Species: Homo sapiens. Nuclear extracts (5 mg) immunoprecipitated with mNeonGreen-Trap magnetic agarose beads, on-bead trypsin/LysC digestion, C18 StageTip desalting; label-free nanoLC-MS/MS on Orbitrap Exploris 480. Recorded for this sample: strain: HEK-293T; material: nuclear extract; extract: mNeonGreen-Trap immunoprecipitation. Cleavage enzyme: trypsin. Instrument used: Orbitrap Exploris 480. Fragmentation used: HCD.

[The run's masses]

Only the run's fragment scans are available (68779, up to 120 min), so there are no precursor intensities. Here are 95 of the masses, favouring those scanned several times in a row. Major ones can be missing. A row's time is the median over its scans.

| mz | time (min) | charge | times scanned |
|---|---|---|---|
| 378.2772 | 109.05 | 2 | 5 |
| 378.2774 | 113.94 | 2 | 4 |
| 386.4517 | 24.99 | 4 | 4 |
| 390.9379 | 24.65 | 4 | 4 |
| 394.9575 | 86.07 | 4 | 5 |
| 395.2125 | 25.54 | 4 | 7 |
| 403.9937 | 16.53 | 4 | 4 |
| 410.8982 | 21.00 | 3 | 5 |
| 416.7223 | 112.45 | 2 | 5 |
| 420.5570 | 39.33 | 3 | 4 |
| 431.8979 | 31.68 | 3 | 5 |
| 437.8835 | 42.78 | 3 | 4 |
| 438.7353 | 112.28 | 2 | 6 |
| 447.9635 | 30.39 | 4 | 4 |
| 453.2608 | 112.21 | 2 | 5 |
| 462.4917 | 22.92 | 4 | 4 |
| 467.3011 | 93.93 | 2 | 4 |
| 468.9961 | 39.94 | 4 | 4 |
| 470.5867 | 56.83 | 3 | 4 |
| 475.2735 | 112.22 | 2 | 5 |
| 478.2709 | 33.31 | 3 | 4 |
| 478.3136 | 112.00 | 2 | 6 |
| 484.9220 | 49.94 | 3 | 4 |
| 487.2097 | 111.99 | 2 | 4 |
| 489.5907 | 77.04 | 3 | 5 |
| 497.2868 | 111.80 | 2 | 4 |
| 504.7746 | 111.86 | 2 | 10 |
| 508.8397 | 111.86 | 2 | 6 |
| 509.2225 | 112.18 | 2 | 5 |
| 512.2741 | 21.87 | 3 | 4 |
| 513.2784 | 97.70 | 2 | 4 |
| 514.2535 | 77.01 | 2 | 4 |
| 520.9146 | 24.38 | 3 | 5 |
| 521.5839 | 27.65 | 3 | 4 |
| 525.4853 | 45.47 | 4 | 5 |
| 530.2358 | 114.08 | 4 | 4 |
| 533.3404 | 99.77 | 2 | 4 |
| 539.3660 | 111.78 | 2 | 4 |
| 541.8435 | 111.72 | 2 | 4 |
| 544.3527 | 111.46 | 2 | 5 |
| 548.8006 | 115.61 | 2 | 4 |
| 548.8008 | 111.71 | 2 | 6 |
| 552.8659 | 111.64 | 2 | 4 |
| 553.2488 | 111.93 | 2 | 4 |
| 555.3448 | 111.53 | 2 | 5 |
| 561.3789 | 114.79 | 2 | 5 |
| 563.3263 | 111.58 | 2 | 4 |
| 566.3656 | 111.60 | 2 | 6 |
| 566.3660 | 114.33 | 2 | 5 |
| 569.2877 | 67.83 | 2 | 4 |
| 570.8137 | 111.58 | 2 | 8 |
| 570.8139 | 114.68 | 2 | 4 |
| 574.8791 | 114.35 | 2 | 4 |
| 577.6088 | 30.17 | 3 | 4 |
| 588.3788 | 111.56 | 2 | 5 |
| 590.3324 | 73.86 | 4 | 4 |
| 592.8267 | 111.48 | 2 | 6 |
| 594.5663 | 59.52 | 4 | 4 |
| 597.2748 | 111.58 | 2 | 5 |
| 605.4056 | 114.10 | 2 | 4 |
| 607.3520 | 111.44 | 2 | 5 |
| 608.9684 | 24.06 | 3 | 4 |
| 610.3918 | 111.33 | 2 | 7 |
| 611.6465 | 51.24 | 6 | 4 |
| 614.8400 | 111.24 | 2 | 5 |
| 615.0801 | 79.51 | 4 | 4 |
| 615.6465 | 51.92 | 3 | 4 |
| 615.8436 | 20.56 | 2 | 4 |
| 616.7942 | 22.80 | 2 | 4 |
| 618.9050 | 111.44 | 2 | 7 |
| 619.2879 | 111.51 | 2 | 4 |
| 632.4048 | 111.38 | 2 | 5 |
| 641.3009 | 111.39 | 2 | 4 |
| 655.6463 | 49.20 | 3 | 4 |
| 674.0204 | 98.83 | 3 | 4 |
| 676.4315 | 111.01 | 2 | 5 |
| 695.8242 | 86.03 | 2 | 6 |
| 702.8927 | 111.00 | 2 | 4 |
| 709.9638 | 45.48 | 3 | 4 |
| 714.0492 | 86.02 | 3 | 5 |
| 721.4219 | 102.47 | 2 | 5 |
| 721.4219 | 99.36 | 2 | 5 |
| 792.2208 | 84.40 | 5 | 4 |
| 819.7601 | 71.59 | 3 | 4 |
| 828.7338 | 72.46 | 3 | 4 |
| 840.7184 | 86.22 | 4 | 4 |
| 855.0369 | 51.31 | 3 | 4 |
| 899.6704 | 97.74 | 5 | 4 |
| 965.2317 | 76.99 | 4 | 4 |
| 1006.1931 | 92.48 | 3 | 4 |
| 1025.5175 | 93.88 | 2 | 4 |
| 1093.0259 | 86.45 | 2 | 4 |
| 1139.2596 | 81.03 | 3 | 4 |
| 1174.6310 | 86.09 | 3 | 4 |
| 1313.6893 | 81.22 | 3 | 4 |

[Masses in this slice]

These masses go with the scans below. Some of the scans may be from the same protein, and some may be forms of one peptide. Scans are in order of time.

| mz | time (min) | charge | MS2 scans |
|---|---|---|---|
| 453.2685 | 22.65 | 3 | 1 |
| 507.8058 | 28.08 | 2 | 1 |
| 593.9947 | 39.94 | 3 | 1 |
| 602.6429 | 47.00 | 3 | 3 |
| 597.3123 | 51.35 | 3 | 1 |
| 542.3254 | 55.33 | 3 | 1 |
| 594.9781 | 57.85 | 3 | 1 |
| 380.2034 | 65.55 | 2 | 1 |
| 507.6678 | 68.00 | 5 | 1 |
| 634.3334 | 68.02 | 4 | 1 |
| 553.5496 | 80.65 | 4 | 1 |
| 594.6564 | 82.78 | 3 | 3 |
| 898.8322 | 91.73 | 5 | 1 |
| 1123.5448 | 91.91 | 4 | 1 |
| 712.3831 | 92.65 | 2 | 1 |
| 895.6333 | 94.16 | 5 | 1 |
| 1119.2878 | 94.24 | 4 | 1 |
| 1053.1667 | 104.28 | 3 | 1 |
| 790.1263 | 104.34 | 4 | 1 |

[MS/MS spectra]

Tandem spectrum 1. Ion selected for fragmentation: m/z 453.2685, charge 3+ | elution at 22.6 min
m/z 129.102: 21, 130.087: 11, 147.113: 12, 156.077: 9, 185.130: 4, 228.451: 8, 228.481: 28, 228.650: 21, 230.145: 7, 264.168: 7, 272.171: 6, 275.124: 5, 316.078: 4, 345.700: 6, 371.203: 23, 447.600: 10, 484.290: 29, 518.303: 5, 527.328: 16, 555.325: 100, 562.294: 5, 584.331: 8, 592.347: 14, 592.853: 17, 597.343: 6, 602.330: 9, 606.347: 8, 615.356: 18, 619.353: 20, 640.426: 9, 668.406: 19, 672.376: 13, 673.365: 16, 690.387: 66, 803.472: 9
Peptide candidates: {"VRDIAIATRNTK": "99%"}
Ions assigned: 555.325 b5+; 690.387 y6+; 484.290 b4+; 371.203 b3+; 129.102 y1-H2O+; 619.353 y5+; 668.406 b6+; 673.365 y6-NH3+; 527.328 a5+; 672.376 y6-H2O+; 147.113 y1+; 130.087 y1-NH3+; 803.472 y7+; 602.330 y5-NH3+; 606.347 b11++; 345.700 y6++; 597.343 b11-H2O++; 518.303 y4+; 185.130 int. IA

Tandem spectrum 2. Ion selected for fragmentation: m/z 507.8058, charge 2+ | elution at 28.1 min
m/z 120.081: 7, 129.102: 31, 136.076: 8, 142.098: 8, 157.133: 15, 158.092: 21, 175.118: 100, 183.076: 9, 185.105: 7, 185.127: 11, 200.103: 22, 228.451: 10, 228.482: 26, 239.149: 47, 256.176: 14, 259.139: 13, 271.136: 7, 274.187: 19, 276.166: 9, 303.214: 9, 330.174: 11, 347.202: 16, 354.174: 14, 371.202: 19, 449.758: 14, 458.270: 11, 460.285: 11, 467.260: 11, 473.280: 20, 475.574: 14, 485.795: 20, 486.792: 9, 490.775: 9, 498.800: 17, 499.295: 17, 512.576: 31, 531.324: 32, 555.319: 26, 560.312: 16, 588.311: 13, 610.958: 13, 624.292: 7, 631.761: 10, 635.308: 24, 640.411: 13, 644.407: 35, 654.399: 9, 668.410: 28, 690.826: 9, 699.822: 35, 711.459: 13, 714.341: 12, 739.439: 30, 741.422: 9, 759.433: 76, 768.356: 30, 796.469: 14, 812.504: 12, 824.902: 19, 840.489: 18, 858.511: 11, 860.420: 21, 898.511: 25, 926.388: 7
Against scan 1, this peptide measures about 343.19 Da lighter. The peaks in common include scan 1's b3+, b5+ and b6+. Shifted by that mass: that scan's y4+ to 175.118 (y1+ here), y5+ to 276.166 (y2+ here), y6+ to 347.202 (y3+ here), y7+ to 460.285 (y4+ here).
Peptide candidates: {"VRDIAIATR": "99%"}
Ions assigned: 175.118 y1+; 759.433 y7+; 239.149 b2-NH3+; 644.407 y6+; 531.324 y5+; 739.439 b7+; 668.410 b6+; 555.319 b5+; 898.511 y8-NH3+; 158.092 y1-NH3+; 371.202 b3+; 840.489 b8+; 498.800 parent-H2O++; 499.295 parent-NH3++; 347.202 y3+; 157.133 int. IA-CO; 449.758 y8-NH3++; 256.176 b2+; 354.174 b3-NH3+; 640.411 a6+; 259.139 y2-NH3+; 467.260 b4-NH3+; 185.127 int. IA; 458.270 y8++; 330.174 y3-NH3+; 460.285 y4+; 276.166 y2+; 741.422 y7-H2O+

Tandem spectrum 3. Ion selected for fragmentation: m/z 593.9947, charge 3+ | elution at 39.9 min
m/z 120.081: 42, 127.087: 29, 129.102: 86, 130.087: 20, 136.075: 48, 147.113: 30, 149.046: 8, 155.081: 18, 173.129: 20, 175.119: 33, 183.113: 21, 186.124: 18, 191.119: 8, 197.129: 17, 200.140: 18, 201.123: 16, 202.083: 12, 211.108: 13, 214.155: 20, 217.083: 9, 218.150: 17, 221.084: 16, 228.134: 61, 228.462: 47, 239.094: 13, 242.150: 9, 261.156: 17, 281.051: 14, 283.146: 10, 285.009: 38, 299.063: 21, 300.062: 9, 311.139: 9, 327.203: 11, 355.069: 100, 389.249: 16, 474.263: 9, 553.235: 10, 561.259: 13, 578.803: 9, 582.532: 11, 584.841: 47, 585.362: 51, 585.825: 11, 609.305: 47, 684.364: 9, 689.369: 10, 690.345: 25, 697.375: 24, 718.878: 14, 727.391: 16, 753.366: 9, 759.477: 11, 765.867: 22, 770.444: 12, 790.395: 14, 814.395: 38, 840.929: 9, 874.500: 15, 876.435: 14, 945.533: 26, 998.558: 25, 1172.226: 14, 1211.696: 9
Peptide candidates: {"INVQNNVDLGQPVKNK": "99%"}
Ions assigned: 129.102 y1-H2O+; 228.134 b2+; 585.362 y5+; 147.113 y1+; 998.558 y9+; 130.087 y1-NH3+; 200.140 a2+; 261.156 y2+; 389.249 y3+; 727.391 y13++; 718.878 y13-NH3++; 211.108 b2-NH3+; 770.444 y7+; 327.203 b3+

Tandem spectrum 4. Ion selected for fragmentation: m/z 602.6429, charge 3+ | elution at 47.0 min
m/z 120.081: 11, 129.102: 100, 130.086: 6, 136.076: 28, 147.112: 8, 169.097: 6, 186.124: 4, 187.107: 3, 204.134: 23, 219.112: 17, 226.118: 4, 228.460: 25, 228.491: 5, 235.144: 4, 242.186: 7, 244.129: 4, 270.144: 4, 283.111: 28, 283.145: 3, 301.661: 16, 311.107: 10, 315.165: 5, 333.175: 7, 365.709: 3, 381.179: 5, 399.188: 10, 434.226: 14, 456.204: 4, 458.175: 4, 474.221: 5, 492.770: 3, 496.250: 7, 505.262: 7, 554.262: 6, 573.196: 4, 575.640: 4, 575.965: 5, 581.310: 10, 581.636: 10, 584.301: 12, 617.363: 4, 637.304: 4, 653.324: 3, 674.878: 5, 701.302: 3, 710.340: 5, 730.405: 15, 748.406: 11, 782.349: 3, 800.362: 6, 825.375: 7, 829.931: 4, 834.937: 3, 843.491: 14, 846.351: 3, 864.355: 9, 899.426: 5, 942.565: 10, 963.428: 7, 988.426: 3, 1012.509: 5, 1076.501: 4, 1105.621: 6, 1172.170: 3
Peptide candidates: {"M[Oxidation]YFDKYVLKPATEGK": "99%"}
Ions assigned: 129.102 y1-H2O+; 136.076 Imm-Y; 283.111 a2+; 204.134 y2+; 301.661 y6++; 730.405 y7+; 843.491 y8+; 434.226 y4+; 584.301 y6-H2O+; 120.081 Imm-F; 748.406 y13++; 311.107 b2+; 581.310 parent-CH4SO+++; 942.565 y9+; 399.188 int. PATE; 864.355 b6+; 147.112 y1+; 333.175 y3+; 963.428 b7+; 242.186 int. LK; 505.262 y5+; 800.362 b6-CH4SO+; 554.262 int. YFDK; 1105.621 y10+; 169.097 int. PA; 130.086 y1-NH3+; 315.165 y3-H2O+; 899.426 b7-CH4SO+; 1012.509 b8-CH4SO+; 674.878 y12++; 458.175 b3+; 270.144 int. PAT; 186.124 y2-H2O+; 829.931 y14++; 573.196 b4+; 1076.501 b8+; 617.363 y11++; 244.129 y5-H2O++; 187.107 y2-NH3+; 701.302 b5+; 365.709 y7++; 846.351 b6-H2O+

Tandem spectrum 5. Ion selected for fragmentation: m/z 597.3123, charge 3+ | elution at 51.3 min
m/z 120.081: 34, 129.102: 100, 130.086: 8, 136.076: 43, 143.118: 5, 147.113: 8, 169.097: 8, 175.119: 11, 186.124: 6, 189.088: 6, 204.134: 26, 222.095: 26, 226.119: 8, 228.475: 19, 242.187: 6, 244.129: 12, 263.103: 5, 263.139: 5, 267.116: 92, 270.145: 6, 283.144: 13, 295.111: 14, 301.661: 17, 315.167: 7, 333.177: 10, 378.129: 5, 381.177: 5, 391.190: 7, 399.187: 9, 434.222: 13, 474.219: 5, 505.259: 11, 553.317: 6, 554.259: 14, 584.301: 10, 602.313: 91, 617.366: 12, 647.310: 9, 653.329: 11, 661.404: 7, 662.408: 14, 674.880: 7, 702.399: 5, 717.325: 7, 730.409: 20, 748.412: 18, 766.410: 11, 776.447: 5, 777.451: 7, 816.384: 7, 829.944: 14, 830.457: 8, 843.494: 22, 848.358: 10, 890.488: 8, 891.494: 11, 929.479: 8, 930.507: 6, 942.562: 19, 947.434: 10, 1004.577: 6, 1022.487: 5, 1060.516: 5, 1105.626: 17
Relative to scan 4, the neutral mass is about 15.99 Da lighter. The peaks in common include that scan's y7+, y8+, y9+, y10+, y11++, y12++, y13++ and y14++. Shifted by that mass: scan 4's b2+ to 295.111, b6+ to 848.358, b7+ to 947.434, b8+ to 1060.516.
Peptide candidates: {"MYFDKYVLKPATEGK": "99%"}
Ions assigned: 129.102 y1-H2O+; 267.116 a2+; 602.313 y6+; 136.076 Imm-Y; 120.081 Imm-F; 204.134 y2+; 843.494 y8+; 730.409 y7+; 942.562 y9+; 748.412 y13++; 1105.626 y10+; 301.661 y6++; 829.944 y14++; 295.111 b2+; 554.259 int. YFDK; 434.222 y4+; 617.366 y11++; 244.129 y5-H2O++; 505.259 y5+; 947.434 b7+; 584.301 y6-H2O+; 848.358 b6+; 333.177 y3+; 399.187 int. PATE; 130.086 y1-NH3+; 147.113 y1+; 169.097 int. PA; 315.167 y3-H2O+; 674.880 y12++; 186.124 y2-H2O+; 242.187 int. LK; 270.145 int. PAT; 553.317 y10++; 263.139 int. YV; 474.219 b7++; 263.103 int. FD; 1060.516 b8+

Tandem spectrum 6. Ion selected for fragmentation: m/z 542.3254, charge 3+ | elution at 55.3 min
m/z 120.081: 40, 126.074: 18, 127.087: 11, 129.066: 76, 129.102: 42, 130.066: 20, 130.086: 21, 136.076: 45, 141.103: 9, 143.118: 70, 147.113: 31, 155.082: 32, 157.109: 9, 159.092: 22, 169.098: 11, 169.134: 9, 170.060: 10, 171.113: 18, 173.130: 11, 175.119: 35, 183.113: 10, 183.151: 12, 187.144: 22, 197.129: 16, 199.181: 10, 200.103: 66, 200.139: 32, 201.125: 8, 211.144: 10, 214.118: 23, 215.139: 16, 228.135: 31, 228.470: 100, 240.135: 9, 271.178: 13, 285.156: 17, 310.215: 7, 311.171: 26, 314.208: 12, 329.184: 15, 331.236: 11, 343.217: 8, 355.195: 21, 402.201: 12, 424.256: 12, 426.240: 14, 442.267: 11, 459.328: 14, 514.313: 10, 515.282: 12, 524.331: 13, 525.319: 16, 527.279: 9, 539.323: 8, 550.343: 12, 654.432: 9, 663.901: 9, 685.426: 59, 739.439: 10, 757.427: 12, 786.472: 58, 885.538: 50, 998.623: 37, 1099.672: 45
Peptide candidates: {"GAAVNLTLVTPEKAIK": "99%"}
Ions assigned: 129.066 b2+; 200.103 b3+; 685.426 y6+; 786.472 y7+; 885.538 y8+; 1099.672 y10+; 129.102 y1-H2O+; 998.623 y9+; 147.113 y1+; 311.171 int. NLT-H2O; 130.086 y1-NH3+; 355.195 int. PEK; 285.156 int. AVN; 329.184 int. NLT; 459.328 y4+; 550.343 y10++; 314.208 y3-NH3+; 442.267 int. NLTL; 331.236 y3+; 663.901 y12++; 539.323 int. PEKAI; 343.217 y6++

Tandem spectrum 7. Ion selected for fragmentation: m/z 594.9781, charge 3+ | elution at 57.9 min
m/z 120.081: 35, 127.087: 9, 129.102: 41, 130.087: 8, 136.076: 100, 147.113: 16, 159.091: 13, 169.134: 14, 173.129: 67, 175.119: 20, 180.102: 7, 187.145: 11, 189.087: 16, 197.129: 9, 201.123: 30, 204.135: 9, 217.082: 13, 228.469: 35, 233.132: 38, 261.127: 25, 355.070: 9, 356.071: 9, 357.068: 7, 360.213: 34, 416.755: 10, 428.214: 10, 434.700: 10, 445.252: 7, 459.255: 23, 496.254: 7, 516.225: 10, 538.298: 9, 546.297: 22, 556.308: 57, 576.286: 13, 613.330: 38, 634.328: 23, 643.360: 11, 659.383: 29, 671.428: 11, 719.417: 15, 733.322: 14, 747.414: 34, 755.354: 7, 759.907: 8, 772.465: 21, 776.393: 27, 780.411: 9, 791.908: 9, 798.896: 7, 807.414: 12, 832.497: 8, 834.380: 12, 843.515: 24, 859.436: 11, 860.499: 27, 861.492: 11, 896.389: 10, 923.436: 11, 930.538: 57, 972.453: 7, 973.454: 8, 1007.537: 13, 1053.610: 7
Peptide candidates: {"SLYRNILM[Oxidation]YGPPGTGK": "99%"}
Ions assigned: 136.076 Imm-Y; 173.129 a2+; 556.308 y6+; 129.102 y1-H2O+; 613.330 y7+; 747.414 b6+; 201.123 b2+; 860.499 b7+; 776.393 y8+; 634.328 b5+; 459.255 y5+; 147.113 y1+; 719.417 a6+; 1007.537 b8+; 923.436 y9+; 859.436 y9-CH4SO+; 204.135 y2+; 791.908 y14++; 538.298 y6-H2O+; 130.087 y1-NH3+; 759.907 y14-CH4SO++
Further peaks fit a co-eluting peptide: M[Oxidation]LSALLTGVNR/2 at m/z 595.83, with 175.119 y1+; 261.127 b2+; 445.252 y4+; 546.297 y5+; 659.383 y6+; 772.465 y7+; 930.538 y9+

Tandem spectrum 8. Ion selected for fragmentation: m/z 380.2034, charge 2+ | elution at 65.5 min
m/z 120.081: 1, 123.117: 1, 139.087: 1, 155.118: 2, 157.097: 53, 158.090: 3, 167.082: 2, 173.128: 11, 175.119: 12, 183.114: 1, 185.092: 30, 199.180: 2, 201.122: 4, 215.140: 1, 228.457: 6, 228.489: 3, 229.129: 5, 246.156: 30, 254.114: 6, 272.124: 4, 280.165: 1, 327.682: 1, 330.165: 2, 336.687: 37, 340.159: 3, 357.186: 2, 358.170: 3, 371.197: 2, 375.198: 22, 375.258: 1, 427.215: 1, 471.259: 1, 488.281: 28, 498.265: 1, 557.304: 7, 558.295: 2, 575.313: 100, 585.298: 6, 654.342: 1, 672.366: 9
Peptide candidates: {"SPSLEAR": "99%"}
Ions assigned: 575.313 y5+; 157.097 a2+; 336.687 y6++; 185.092 b2+; 246.156 y2+; 488.281 y4+; 375.198 y3+; 175.119 y1+; 173.128 int. SL-CO; 672.366 y6+; 557.304 y5-H2O+; 254.114 b3-H2O+; 229.129 y2-NH3+; 201.122 int. SL; 272.124 b3+; 158.090 y1-NH3+; 358.170 y3-NH3+; 371.197 parent-H2O++; 167.082 b2-H2O+; 357.186 y3-H2O+; 330.165 int. SLE; 427.215 int. PSLE; 327.682 y6-H2O++; 471.259 y4-NH3+; 183.114 int. SL-H2O

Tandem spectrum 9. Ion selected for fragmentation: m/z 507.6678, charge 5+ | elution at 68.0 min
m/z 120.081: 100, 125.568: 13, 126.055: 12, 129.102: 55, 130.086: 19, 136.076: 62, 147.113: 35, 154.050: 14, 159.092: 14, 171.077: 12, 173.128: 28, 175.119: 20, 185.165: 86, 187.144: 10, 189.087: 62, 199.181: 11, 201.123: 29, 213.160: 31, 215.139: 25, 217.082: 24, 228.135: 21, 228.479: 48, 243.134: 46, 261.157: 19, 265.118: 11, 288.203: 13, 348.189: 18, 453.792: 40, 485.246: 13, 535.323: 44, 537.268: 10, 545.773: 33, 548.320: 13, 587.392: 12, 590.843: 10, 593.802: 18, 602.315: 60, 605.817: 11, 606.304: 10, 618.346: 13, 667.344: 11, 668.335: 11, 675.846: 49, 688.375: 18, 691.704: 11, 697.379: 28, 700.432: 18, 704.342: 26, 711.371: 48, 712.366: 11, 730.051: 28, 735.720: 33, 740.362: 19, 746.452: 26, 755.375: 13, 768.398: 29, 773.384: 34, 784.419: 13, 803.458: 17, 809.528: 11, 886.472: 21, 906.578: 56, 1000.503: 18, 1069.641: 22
Peptide candidates: {"ISEDLRATLNAFLYRTGQHSNK": "99%"}
Ions assigned: 120.081 Imm-F; 136.076 Imm-Y; 602.315 y10++; 129.102 y1-H2O+; 675.846 y11++; 711.371 y12++; 147.113 y1+; 735.720 y19+++; 545.773 y9++; 201.123 b2+; 768.398 y13++; 697.379 y18+++; 173.128 a2+; 886.472 b8+; 261.157 y2+; 130.086 y1-NH3+; 348.189 y3+; 593.802 y10-NH3++; 485.246 y4+; 667.344 y11-NH3++; 537.268 y9-NH3++
Further peaks fit a co-eluting peptide: VIIEYPTLHVVLK/3 at m/z 508.64, with 213.160 b2+; 618.346 b5+; 809.528 y7+; 906.578 y8+; 1069.641 y9+

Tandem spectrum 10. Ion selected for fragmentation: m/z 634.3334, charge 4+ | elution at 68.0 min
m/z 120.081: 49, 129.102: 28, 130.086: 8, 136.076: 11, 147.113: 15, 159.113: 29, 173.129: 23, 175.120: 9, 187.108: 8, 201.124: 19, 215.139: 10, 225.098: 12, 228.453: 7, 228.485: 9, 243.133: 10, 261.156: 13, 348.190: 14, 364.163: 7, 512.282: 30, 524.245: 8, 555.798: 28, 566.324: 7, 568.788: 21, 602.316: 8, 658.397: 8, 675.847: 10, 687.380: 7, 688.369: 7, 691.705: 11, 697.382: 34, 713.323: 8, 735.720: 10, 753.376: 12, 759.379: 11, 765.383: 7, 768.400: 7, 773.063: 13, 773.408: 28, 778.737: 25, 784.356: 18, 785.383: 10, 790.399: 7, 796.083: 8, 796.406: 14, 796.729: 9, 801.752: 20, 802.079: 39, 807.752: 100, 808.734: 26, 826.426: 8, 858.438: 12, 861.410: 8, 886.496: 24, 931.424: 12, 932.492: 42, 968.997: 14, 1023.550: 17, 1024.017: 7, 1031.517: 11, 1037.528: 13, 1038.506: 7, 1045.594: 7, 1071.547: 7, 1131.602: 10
The same neutral mass as scan 9, at another charge and at about the same time. Shared peaks include that scan's y1+, y2+, y3+, y10++, y11++, y13++, y18+++ and y19+++.
Peptide candidates: {"ISEDLRATLNAFLYRTGQHSNK": "90%"}
Ions assigned: 807.752 y21+++; 120.081 Imm-F; 697.382 y18+++; 129.102 y1-H2O+; 778.737 y20+++; 173.129 a2+; 201.124 b2+; 147.113 y1+; 348.190 y3+; 261.156 y2+; 753.376 y7-H2O+; 136.076 Imm-Y; 759.379 y13-H2O++; 735.720 y19+++; 675.847 y11++; 796.729 b21+++; 130.086 y1-NH3+; 602.316 y10++; 768.400 y13++

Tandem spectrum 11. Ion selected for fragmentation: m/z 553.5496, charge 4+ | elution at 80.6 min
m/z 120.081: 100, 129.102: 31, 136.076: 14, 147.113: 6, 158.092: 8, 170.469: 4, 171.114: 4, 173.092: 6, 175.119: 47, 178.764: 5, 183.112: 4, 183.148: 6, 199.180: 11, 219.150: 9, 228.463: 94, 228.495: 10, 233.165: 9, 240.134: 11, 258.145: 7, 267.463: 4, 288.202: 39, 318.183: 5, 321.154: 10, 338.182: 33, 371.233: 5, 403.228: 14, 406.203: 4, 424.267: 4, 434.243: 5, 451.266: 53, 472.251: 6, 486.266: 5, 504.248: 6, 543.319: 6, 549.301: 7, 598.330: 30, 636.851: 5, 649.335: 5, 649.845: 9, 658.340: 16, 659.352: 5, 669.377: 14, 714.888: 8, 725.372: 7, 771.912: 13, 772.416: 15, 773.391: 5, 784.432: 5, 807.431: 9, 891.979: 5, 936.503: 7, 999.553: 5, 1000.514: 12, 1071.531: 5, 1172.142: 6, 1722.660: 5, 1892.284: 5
Peptide candidates: {"ATEKISEDLRATLNAFLYR": "99%"}
Ions assigned: 120.081 Imm-F; 451.266 y3+; 175.119 y1+; 338.182 y2+; 598.330 y4+; 658.340 b12++; 772.416 b14++ M+1; 136.076 Imm-Y; 669.377 y5+; 771.912 b14++; 240.134 int. EK-H2O; 321.154 y2-NH3+; 649.845 b12-NH3++; 807.431 b15++; 158.092 y1-NH3+; 714.888 b13++; 258.145 int. EK; 549.301 parent-NH3++++; 173.092 b2+; 543.319 b5+; 649.335 b12-H2O++; 434.243 y3-NH3+

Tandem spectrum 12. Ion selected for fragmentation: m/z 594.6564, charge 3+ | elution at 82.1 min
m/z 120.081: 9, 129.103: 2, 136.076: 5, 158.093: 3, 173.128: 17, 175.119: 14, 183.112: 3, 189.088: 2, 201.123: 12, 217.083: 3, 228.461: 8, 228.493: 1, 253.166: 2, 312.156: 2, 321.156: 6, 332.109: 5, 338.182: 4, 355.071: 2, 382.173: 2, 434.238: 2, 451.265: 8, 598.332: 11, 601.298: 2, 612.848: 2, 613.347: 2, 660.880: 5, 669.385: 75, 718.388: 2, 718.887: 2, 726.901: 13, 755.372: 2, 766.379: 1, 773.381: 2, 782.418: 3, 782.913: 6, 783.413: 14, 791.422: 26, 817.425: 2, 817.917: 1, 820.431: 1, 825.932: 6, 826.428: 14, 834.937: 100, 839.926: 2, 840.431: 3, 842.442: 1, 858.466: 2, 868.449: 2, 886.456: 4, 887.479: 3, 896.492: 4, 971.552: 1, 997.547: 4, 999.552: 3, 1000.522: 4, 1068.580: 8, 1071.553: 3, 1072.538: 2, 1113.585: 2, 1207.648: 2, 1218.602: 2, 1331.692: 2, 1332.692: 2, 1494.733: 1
Compared with scan 11, this peptide measures about 429.22 Da lighter. Recurring here: scan 11's y1+, y2+, y3+ and y4+.
Peptide candidates: {"ISEDLRATLNAFLYR": "99%"}
Ions assigned: 834.937 y14++; 669.385 y11++; 791.422 y13++; 173.128 a2+; 783.413 y6+; 175.119 y1+; 826.428 y14-NH3++; 726.901 y12++; 201.123 b2+; 598.332 y4+; 120.081 Imm-F; 451.265 y3+; 1068.580 y9+; 825.932 y14-H2O++; 321.156 y2-NH3+; 782.913 y13-NH3++; 136.076 Imm-Y; 660.880 y11-NH3++; 332.109 int. SED; 886.456 b8+; 997.547 y8+; 338.182 y2+; 896.492 y7+; 782.418 y13-H2O++; 999.552 b9+; 158.093 y1-NH3+; 217.083 int. SE; 183.112 b2-H2O+; 434.238 y3-NH3+; 718.887 y12-NH3++ M+1; 1207.648 y10-NH3+; 613.347 y10++ M+1; 612.848 y10++; 858.466 a8+; 1332.692 b12+ M+1; 718.388 y12-NH3++; 1331.692 b12+; 189.088 int. SE-CO; 868.449 b8-H2O+; 1113.585 b10+; 312.156 b3-H2O+; 766.379 y6-NH3+; 971.552 a9+

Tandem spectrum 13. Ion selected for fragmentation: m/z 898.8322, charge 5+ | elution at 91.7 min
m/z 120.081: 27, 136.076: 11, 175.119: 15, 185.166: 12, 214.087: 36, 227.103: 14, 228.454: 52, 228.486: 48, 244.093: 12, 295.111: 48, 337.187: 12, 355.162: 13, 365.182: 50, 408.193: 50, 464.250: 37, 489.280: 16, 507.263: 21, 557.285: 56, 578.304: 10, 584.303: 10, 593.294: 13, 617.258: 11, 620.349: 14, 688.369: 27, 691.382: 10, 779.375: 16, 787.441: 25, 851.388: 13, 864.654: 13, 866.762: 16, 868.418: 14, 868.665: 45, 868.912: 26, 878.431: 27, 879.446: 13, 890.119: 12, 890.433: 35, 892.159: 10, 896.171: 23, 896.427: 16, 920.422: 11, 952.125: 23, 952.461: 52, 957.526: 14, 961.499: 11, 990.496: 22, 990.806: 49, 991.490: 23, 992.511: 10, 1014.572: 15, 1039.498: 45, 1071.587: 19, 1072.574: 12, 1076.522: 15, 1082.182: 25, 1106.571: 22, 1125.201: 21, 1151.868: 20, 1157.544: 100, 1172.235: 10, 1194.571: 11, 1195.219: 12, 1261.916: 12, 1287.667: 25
Peptide candidates: {"FM[Oxidation]LVLASNQPEQFDWAINDRINEMVHFDLPGQEERER": "90%"}
Ions assigned: 1157.544 y28+++; 557.285 y9++; 952.461 y23+++ M+1; 408.193 b3+; 295.111 b2+; 1039.498 y25+++; 120.081 Imm-F; 1082.182 y26+++; 952.125 y23+++; 1125.201 y27+++; 507.263 b4+; 175.119 y1+; 620.349 b5+; 355.162 int. QPE; 890.119 y22+++; 617.258 int. PEQFD; 691.382 b6+

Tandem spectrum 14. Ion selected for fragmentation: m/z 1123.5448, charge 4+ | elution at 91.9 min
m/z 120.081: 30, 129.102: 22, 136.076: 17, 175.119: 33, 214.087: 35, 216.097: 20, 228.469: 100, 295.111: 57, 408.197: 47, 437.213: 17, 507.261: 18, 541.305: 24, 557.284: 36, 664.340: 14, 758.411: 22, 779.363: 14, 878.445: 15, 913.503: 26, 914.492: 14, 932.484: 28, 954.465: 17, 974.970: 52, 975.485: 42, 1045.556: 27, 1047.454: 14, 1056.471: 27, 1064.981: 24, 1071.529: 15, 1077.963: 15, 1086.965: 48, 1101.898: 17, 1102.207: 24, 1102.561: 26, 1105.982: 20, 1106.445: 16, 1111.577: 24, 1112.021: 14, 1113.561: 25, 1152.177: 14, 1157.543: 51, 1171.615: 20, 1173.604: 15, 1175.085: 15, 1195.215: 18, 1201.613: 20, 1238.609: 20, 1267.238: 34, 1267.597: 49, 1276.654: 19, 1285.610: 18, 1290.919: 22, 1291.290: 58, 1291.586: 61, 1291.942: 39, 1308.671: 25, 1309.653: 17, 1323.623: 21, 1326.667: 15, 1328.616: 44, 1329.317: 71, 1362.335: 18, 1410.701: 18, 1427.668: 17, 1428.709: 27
Peptide candidates: {"FM[Oxidation]LVLASNQPEQFDWAINDRINEMVHFDLPGQEERER picked at isotope +1": "80%"}
Ions assigned: 295.111 b2+; 1157.543 y28+++; 408.197 b3+; 1328.616 y33+++; 557.284 y9++; 1267.238 y31+++; 175.119 y1+; 120.081 Imm-F; 1113.561 y9+; 1290.919 y32+++; 507.261 b4+; 1427.668 y23++

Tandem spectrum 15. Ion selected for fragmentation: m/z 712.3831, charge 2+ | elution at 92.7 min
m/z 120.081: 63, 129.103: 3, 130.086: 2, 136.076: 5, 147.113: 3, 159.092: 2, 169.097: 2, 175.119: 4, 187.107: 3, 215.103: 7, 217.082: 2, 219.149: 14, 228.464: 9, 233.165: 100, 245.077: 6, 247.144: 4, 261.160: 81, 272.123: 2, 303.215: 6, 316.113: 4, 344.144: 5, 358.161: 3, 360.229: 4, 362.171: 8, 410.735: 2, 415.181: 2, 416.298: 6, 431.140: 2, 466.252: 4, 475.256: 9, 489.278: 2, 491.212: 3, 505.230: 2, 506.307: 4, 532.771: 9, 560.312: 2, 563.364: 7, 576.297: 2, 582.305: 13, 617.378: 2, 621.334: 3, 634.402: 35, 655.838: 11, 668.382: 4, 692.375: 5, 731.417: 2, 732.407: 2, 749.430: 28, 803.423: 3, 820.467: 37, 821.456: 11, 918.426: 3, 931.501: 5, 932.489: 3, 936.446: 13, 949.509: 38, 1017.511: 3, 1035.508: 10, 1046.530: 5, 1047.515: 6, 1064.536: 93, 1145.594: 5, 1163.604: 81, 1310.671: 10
Peptide candidates: {"LFVDEADAFLRK": "99%"}
Ions assigned: 233.165 a2+; 1064.536 y9+; 1163.604 y10+; 261.160 b2+; 120.081 Imm-F; 949.509 y8+; 820.467 y7+; 634.402 y5+; 749.430 y6+; 219.149 int. FV-CO; 582.305 y10++; 655.838 y11++; 1310.671 y11+; 475.256 b4+; 532.771 y9++; 362.171 int. FVD; 215.103 int. VD; 563.364 y4+; 245.077 int. DE; 1047.515 y9-NH3+; 416.298 y3+; 303.215 y2+; 1046.530 y9-H2O+; 931.501 y8-H2O+; 344.144 int. VDE; 1145.594 y10-H2O+; 360.229 b3+; 316.113 int. DEA; 247.144 int. FV; 466.252 y8-H2O++; 187.107 int. VD-CO; 129.103 y1-H2O+; 932.489 y8-NH3+; 491.212 int. FVDE; 147.113 y1+; 130.086 y1-NH3+; 732.407 y6-NH3+; 431.140 int. DEAD; 617.378 y5-NH3+; 410.735 y7++; 415.181 int. VDEA; 731.417 y6-H2O+; 217.082 int. DE-CO

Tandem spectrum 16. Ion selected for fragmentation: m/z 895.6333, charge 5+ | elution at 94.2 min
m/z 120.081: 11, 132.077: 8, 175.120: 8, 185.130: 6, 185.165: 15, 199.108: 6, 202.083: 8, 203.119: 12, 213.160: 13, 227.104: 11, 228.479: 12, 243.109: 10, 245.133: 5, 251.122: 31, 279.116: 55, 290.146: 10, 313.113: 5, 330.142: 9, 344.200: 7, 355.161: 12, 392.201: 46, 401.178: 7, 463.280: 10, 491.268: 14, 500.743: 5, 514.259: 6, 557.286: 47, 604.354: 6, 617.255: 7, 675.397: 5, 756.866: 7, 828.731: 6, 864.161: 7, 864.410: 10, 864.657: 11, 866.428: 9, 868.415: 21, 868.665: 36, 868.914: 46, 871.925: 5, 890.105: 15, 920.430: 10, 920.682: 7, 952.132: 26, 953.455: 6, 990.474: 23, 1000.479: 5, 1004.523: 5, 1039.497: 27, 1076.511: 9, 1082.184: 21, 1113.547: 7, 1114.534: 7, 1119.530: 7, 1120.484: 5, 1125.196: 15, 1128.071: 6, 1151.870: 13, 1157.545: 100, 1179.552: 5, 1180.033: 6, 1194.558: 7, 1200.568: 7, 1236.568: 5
Against scan 13, this peptide measures about 15.99 Da lighter. The peaks in common include scan 13's y1+, y9++, y22+++, y23+++, y25+++, y26+++, y27+++ and y28+++. Shifted by that mass: that scan's b2+ to 279.116, b3+ to 392.201, b4+ to 491.268, b5+ to 604.354, b6+ to 675.397.
Peptide candidates: {"FMLVLASNQPEQFDWAINDRINEMVHFDLPGQEERER": "99%"}
Ions assigned: 1157.545 y28+++; 279.116 b2+; 557.286 y9++; 392.201 b3+; 251.122 a2+; 1039.497 y25+++; 952.132 y23+++; 990.474 y24+++; 1082.184 y26+++; 890.105 y22+++; 1125.196 y27+++; 185.165 int. LV-CO; 491.268 b4+; 213.160 int. LV; 355.161 int. QPE; 227.104 int. PE; 120.081 Imm-F; 243.109 int. NQ; 866.428 y21+++; 330.142 int. SNQ; 202.083 int. SN; 175.120 y1+; 401.178 int. ASNQ; 756.866 y12++; 617.255 int. PEQFD; 1119.530 y18-NH3++; 344.200 int. MLV; 199.108 int. PE-CO; 185.130 int. LA; 1128.071 y18++; 828.731 y20+++; 604.354 b5+; 675.397 b6+; 1000.479 y8+; 1004.523 b9+; 871.925 y14++; 245.133 int. ML; 500.743 y8++

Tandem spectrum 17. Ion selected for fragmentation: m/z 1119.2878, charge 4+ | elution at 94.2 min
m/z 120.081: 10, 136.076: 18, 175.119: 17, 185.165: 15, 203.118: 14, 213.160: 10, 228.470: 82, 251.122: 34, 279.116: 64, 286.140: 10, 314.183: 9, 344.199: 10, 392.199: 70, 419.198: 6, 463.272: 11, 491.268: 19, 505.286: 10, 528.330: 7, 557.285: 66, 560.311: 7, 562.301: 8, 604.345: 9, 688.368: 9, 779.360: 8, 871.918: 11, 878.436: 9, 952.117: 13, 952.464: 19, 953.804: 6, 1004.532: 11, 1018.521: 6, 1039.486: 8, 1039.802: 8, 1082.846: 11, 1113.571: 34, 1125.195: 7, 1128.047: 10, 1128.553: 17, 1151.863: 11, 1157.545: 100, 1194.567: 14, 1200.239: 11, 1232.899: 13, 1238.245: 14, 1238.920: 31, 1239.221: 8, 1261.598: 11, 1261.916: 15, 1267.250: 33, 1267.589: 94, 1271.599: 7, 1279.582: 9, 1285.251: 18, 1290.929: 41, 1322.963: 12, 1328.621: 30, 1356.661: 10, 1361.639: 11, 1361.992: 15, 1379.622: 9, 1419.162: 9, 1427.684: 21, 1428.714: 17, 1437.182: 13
Same neutral mass as scan 16, at another charge and at about the same time. Shared peaks include that scan's y1+, y9++, y14++, y18++, y23+++, y25+++, y27+++ and y28+++.
Peptide candidates: {"FMLVLASNQPEQFDWAINDRINEMVHFDLPGQEERER": "90%"}
Ions assigned: 1157.545 y28+++; 1267.589 y31+++ M+1; 392.199 b3+; 557.285 y9++; 279.116 b2+; 1290.929 y32+++; 1113.571 y9+; 251.122 a2+; 1267.250 y31+++; 1328.621 y33+++; 1427.684 y23++; 491.268 b4+; 1128.553 y18++ M+1; 175.119 y1+; 185.165 int. LV-CO; 1238.245 y30+++; 952.117 y23+++; 1082.846 b27+++; 1004.532 b9+; 1200.239 y29+++; 871.918 y14++; 463.272 a4+; 1361.639 y34+++; 213.160 int. LV; 120.081 Imm-F; 1128.047 y18++; 344.199 int. MLV; 1419.162 y23-NH3++; 604.345 b5+; 1039.486 y25+++; 1125.195 y27+++

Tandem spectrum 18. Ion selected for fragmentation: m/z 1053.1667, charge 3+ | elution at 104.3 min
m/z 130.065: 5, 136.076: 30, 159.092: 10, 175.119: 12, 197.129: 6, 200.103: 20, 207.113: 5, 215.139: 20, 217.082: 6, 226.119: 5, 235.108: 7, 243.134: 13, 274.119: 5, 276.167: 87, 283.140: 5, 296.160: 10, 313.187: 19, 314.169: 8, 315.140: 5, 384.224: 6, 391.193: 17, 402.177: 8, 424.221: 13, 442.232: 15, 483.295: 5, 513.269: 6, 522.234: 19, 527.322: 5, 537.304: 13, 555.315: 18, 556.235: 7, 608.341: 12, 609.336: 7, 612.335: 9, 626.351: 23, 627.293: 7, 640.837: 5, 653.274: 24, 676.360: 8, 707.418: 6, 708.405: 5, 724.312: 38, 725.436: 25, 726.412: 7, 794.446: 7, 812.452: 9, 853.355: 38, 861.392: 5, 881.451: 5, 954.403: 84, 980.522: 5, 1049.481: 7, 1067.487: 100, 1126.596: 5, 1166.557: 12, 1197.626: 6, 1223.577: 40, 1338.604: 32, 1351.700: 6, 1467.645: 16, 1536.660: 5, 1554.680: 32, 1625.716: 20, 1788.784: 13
Peptide candidates: {"EIAQLAVSWQATAYASEDGVLTEAMMDTR": "99%"}
Ions assigned: 1067.487 y9+; 276.167 y2+; 954.403 y8+; 1223.577 y11+; 724.312 y6+; 853.355 y7+; 1338.604 y12+; 1554.680 y14+; 136.076 Imm-Y; 653.274 y5+; 626.351 b6+; 215.139 a2+; 1625.716 y15+; 200.103 int. AQ; 313.187 int. IAQ; 522.234 y4+; 555.315 b5+; 391.193 y3+; 1467.645 y13+; 442.232 b4+; 424.221 b4-H2O+; 1788.784 y16+; 243.134 b2+; 537.304 b5-H2O+; 1166.557 y10+; 175.119 y1+; 608.341 b6-H2O+; 296.160 b3-H2O+; 159.092 Imm-W; 812.452 b8+; 314.169 b3+; 402.177 int. SWQ; 794.446 b8-H2O+; 235.108 int. AY; 1049.481 y9-H2O+; 1351.700 b13-H2O+; 384.224 int. AQLA; 1197.626 b11+; 217.082 int. SE; 274.119 int. SW; 1536.660 y14-H2O+; 207.113 int. AY-CO; 1126.596 b10+; 980.522 b9-H2O+; 527.322 a5+

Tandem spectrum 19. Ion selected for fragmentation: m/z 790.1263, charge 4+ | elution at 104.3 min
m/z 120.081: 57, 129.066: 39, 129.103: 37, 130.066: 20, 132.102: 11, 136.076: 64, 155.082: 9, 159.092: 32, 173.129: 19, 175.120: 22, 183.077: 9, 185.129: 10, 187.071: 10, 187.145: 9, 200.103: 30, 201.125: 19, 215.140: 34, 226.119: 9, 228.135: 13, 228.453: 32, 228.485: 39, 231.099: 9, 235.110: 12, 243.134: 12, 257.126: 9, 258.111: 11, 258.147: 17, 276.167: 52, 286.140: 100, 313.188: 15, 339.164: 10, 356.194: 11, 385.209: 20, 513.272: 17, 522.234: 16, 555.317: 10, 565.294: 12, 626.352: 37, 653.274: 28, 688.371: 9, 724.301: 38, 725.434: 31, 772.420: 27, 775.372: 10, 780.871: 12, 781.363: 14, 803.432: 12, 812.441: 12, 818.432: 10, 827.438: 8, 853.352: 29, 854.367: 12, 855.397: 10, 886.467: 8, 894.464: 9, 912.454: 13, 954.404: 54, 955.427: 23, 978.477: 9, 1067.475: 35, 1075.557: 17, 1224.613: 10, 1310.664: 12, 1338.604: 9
Same neutral mass as scan 18, at another charge and at about the same time. Shared peaks include that scan's b6+, y1+, y2+, y4+, y5+, y7+, y8+ and y12+.
Peptide candidates: {"EIAQLAVSWQATAYASEDGVLTEAMMDTR": "90%"}
Ions assigned: 136.076 Imm-Y; 954.404 y8+; 276.167 y2+; 626.352 b6+; 215.140 a2+; 159.092 Imm-W; 853.352 y7+; 653.274 y5+; 175.120 y1+; 385.209 int. DGVL; 258.147 int. AVS; 522.234 y4+; 313.188 int. IAQ; 243.134 b2+; 555.317 b5+; 1338.604 y12+

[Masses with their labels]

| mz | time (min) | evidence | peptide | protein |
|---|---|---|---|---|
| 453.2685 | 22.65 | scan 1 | VRDIAIATRNTK | ATAD3A (or a close relative) |
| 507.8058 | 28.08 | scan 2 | VRDIAIATR | ATAD3A (or a close relative) |
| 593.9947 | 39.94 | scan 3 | INVQNNVDLGQPVKNK | NEPRO |
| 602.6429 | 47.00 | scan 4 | M[Oxidation]YFDKYVLKPATEGK | ATAD3A |
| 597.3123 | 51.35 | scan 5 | MYFDKYVLKPATEGK | ATAD3A |
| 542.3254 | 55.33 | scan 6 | GAAVNLTLVTPEKAIK | SLC25A22 (or a close relative) |
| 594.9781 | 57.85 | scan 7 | SLYRNILM[Oxidation]YGPPGTGK | ATAD3A |
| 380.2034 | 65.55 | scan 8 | SPSLEAR | ATAD3A (or a close relative) |
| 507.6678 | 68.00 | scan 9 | ISEDLRATLNAFLYRTGQHSNK | ATAD3A (or a close relative) |
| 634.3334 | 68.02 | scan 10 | ISEDLRATLNAFLYRTGQHSNK | ATAD3A (or a close relative) |
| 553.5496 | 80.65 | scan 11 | ATEKISEDLRATLNAFLYR | ATAD3A (or a close relative) |
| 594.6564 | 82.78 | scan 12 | ISEDLRATLNAFLYR | ATAD3A (or a close relative) |
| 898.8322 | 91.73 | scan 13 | FM[Oxidation]LVLASNQPEQFDWAINDRINEMVHFDLPGQEERER | ATAD3A |
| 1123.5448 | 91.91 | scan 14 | FM[Oxidation]LVLASNQPEQFDWAINDRINEMVHFDLPGQEERER picked at isotope +1 (uncertain) | ATAD3A, if the peptide is right |
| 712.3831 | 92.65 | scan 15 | LFVDEADAFLRK | ATAD3A (or a close relative) |
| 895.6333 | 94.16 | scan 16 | FMLVLASNQPEQFDWAINDRINEMVHFDLPGQEERER | ATAD3A |
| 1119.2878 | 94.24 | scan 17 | FMLVLASNQPEQFDWAINDRINEMVHFDLPGQEERER | ATAD3A |
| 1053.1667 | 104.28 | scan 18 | EIAQLAVSWQATAYASEDGVLTEAMMDTR | ATAD3A |
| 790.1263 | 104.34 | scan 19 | EIAQLAVSWQATAYASEDGVLTEAMMDTR | ATAD3A |

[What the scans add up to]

- Scans 1, 2, 4, 5, 7, 8, 9, 10, 11, 12, 13, 15, 16, 17, 18 and 19: 11 peptides of ATPase family AAA domain-containing protein 3A (ATAD3A, Q9NVI7). These scans cover residues 321-339, 343-358, 408-419, 421-483, 487-501 and 529-557 of its 586 residues. 7 of the peptides could also come from a close relative. Scan 14 may belong here too.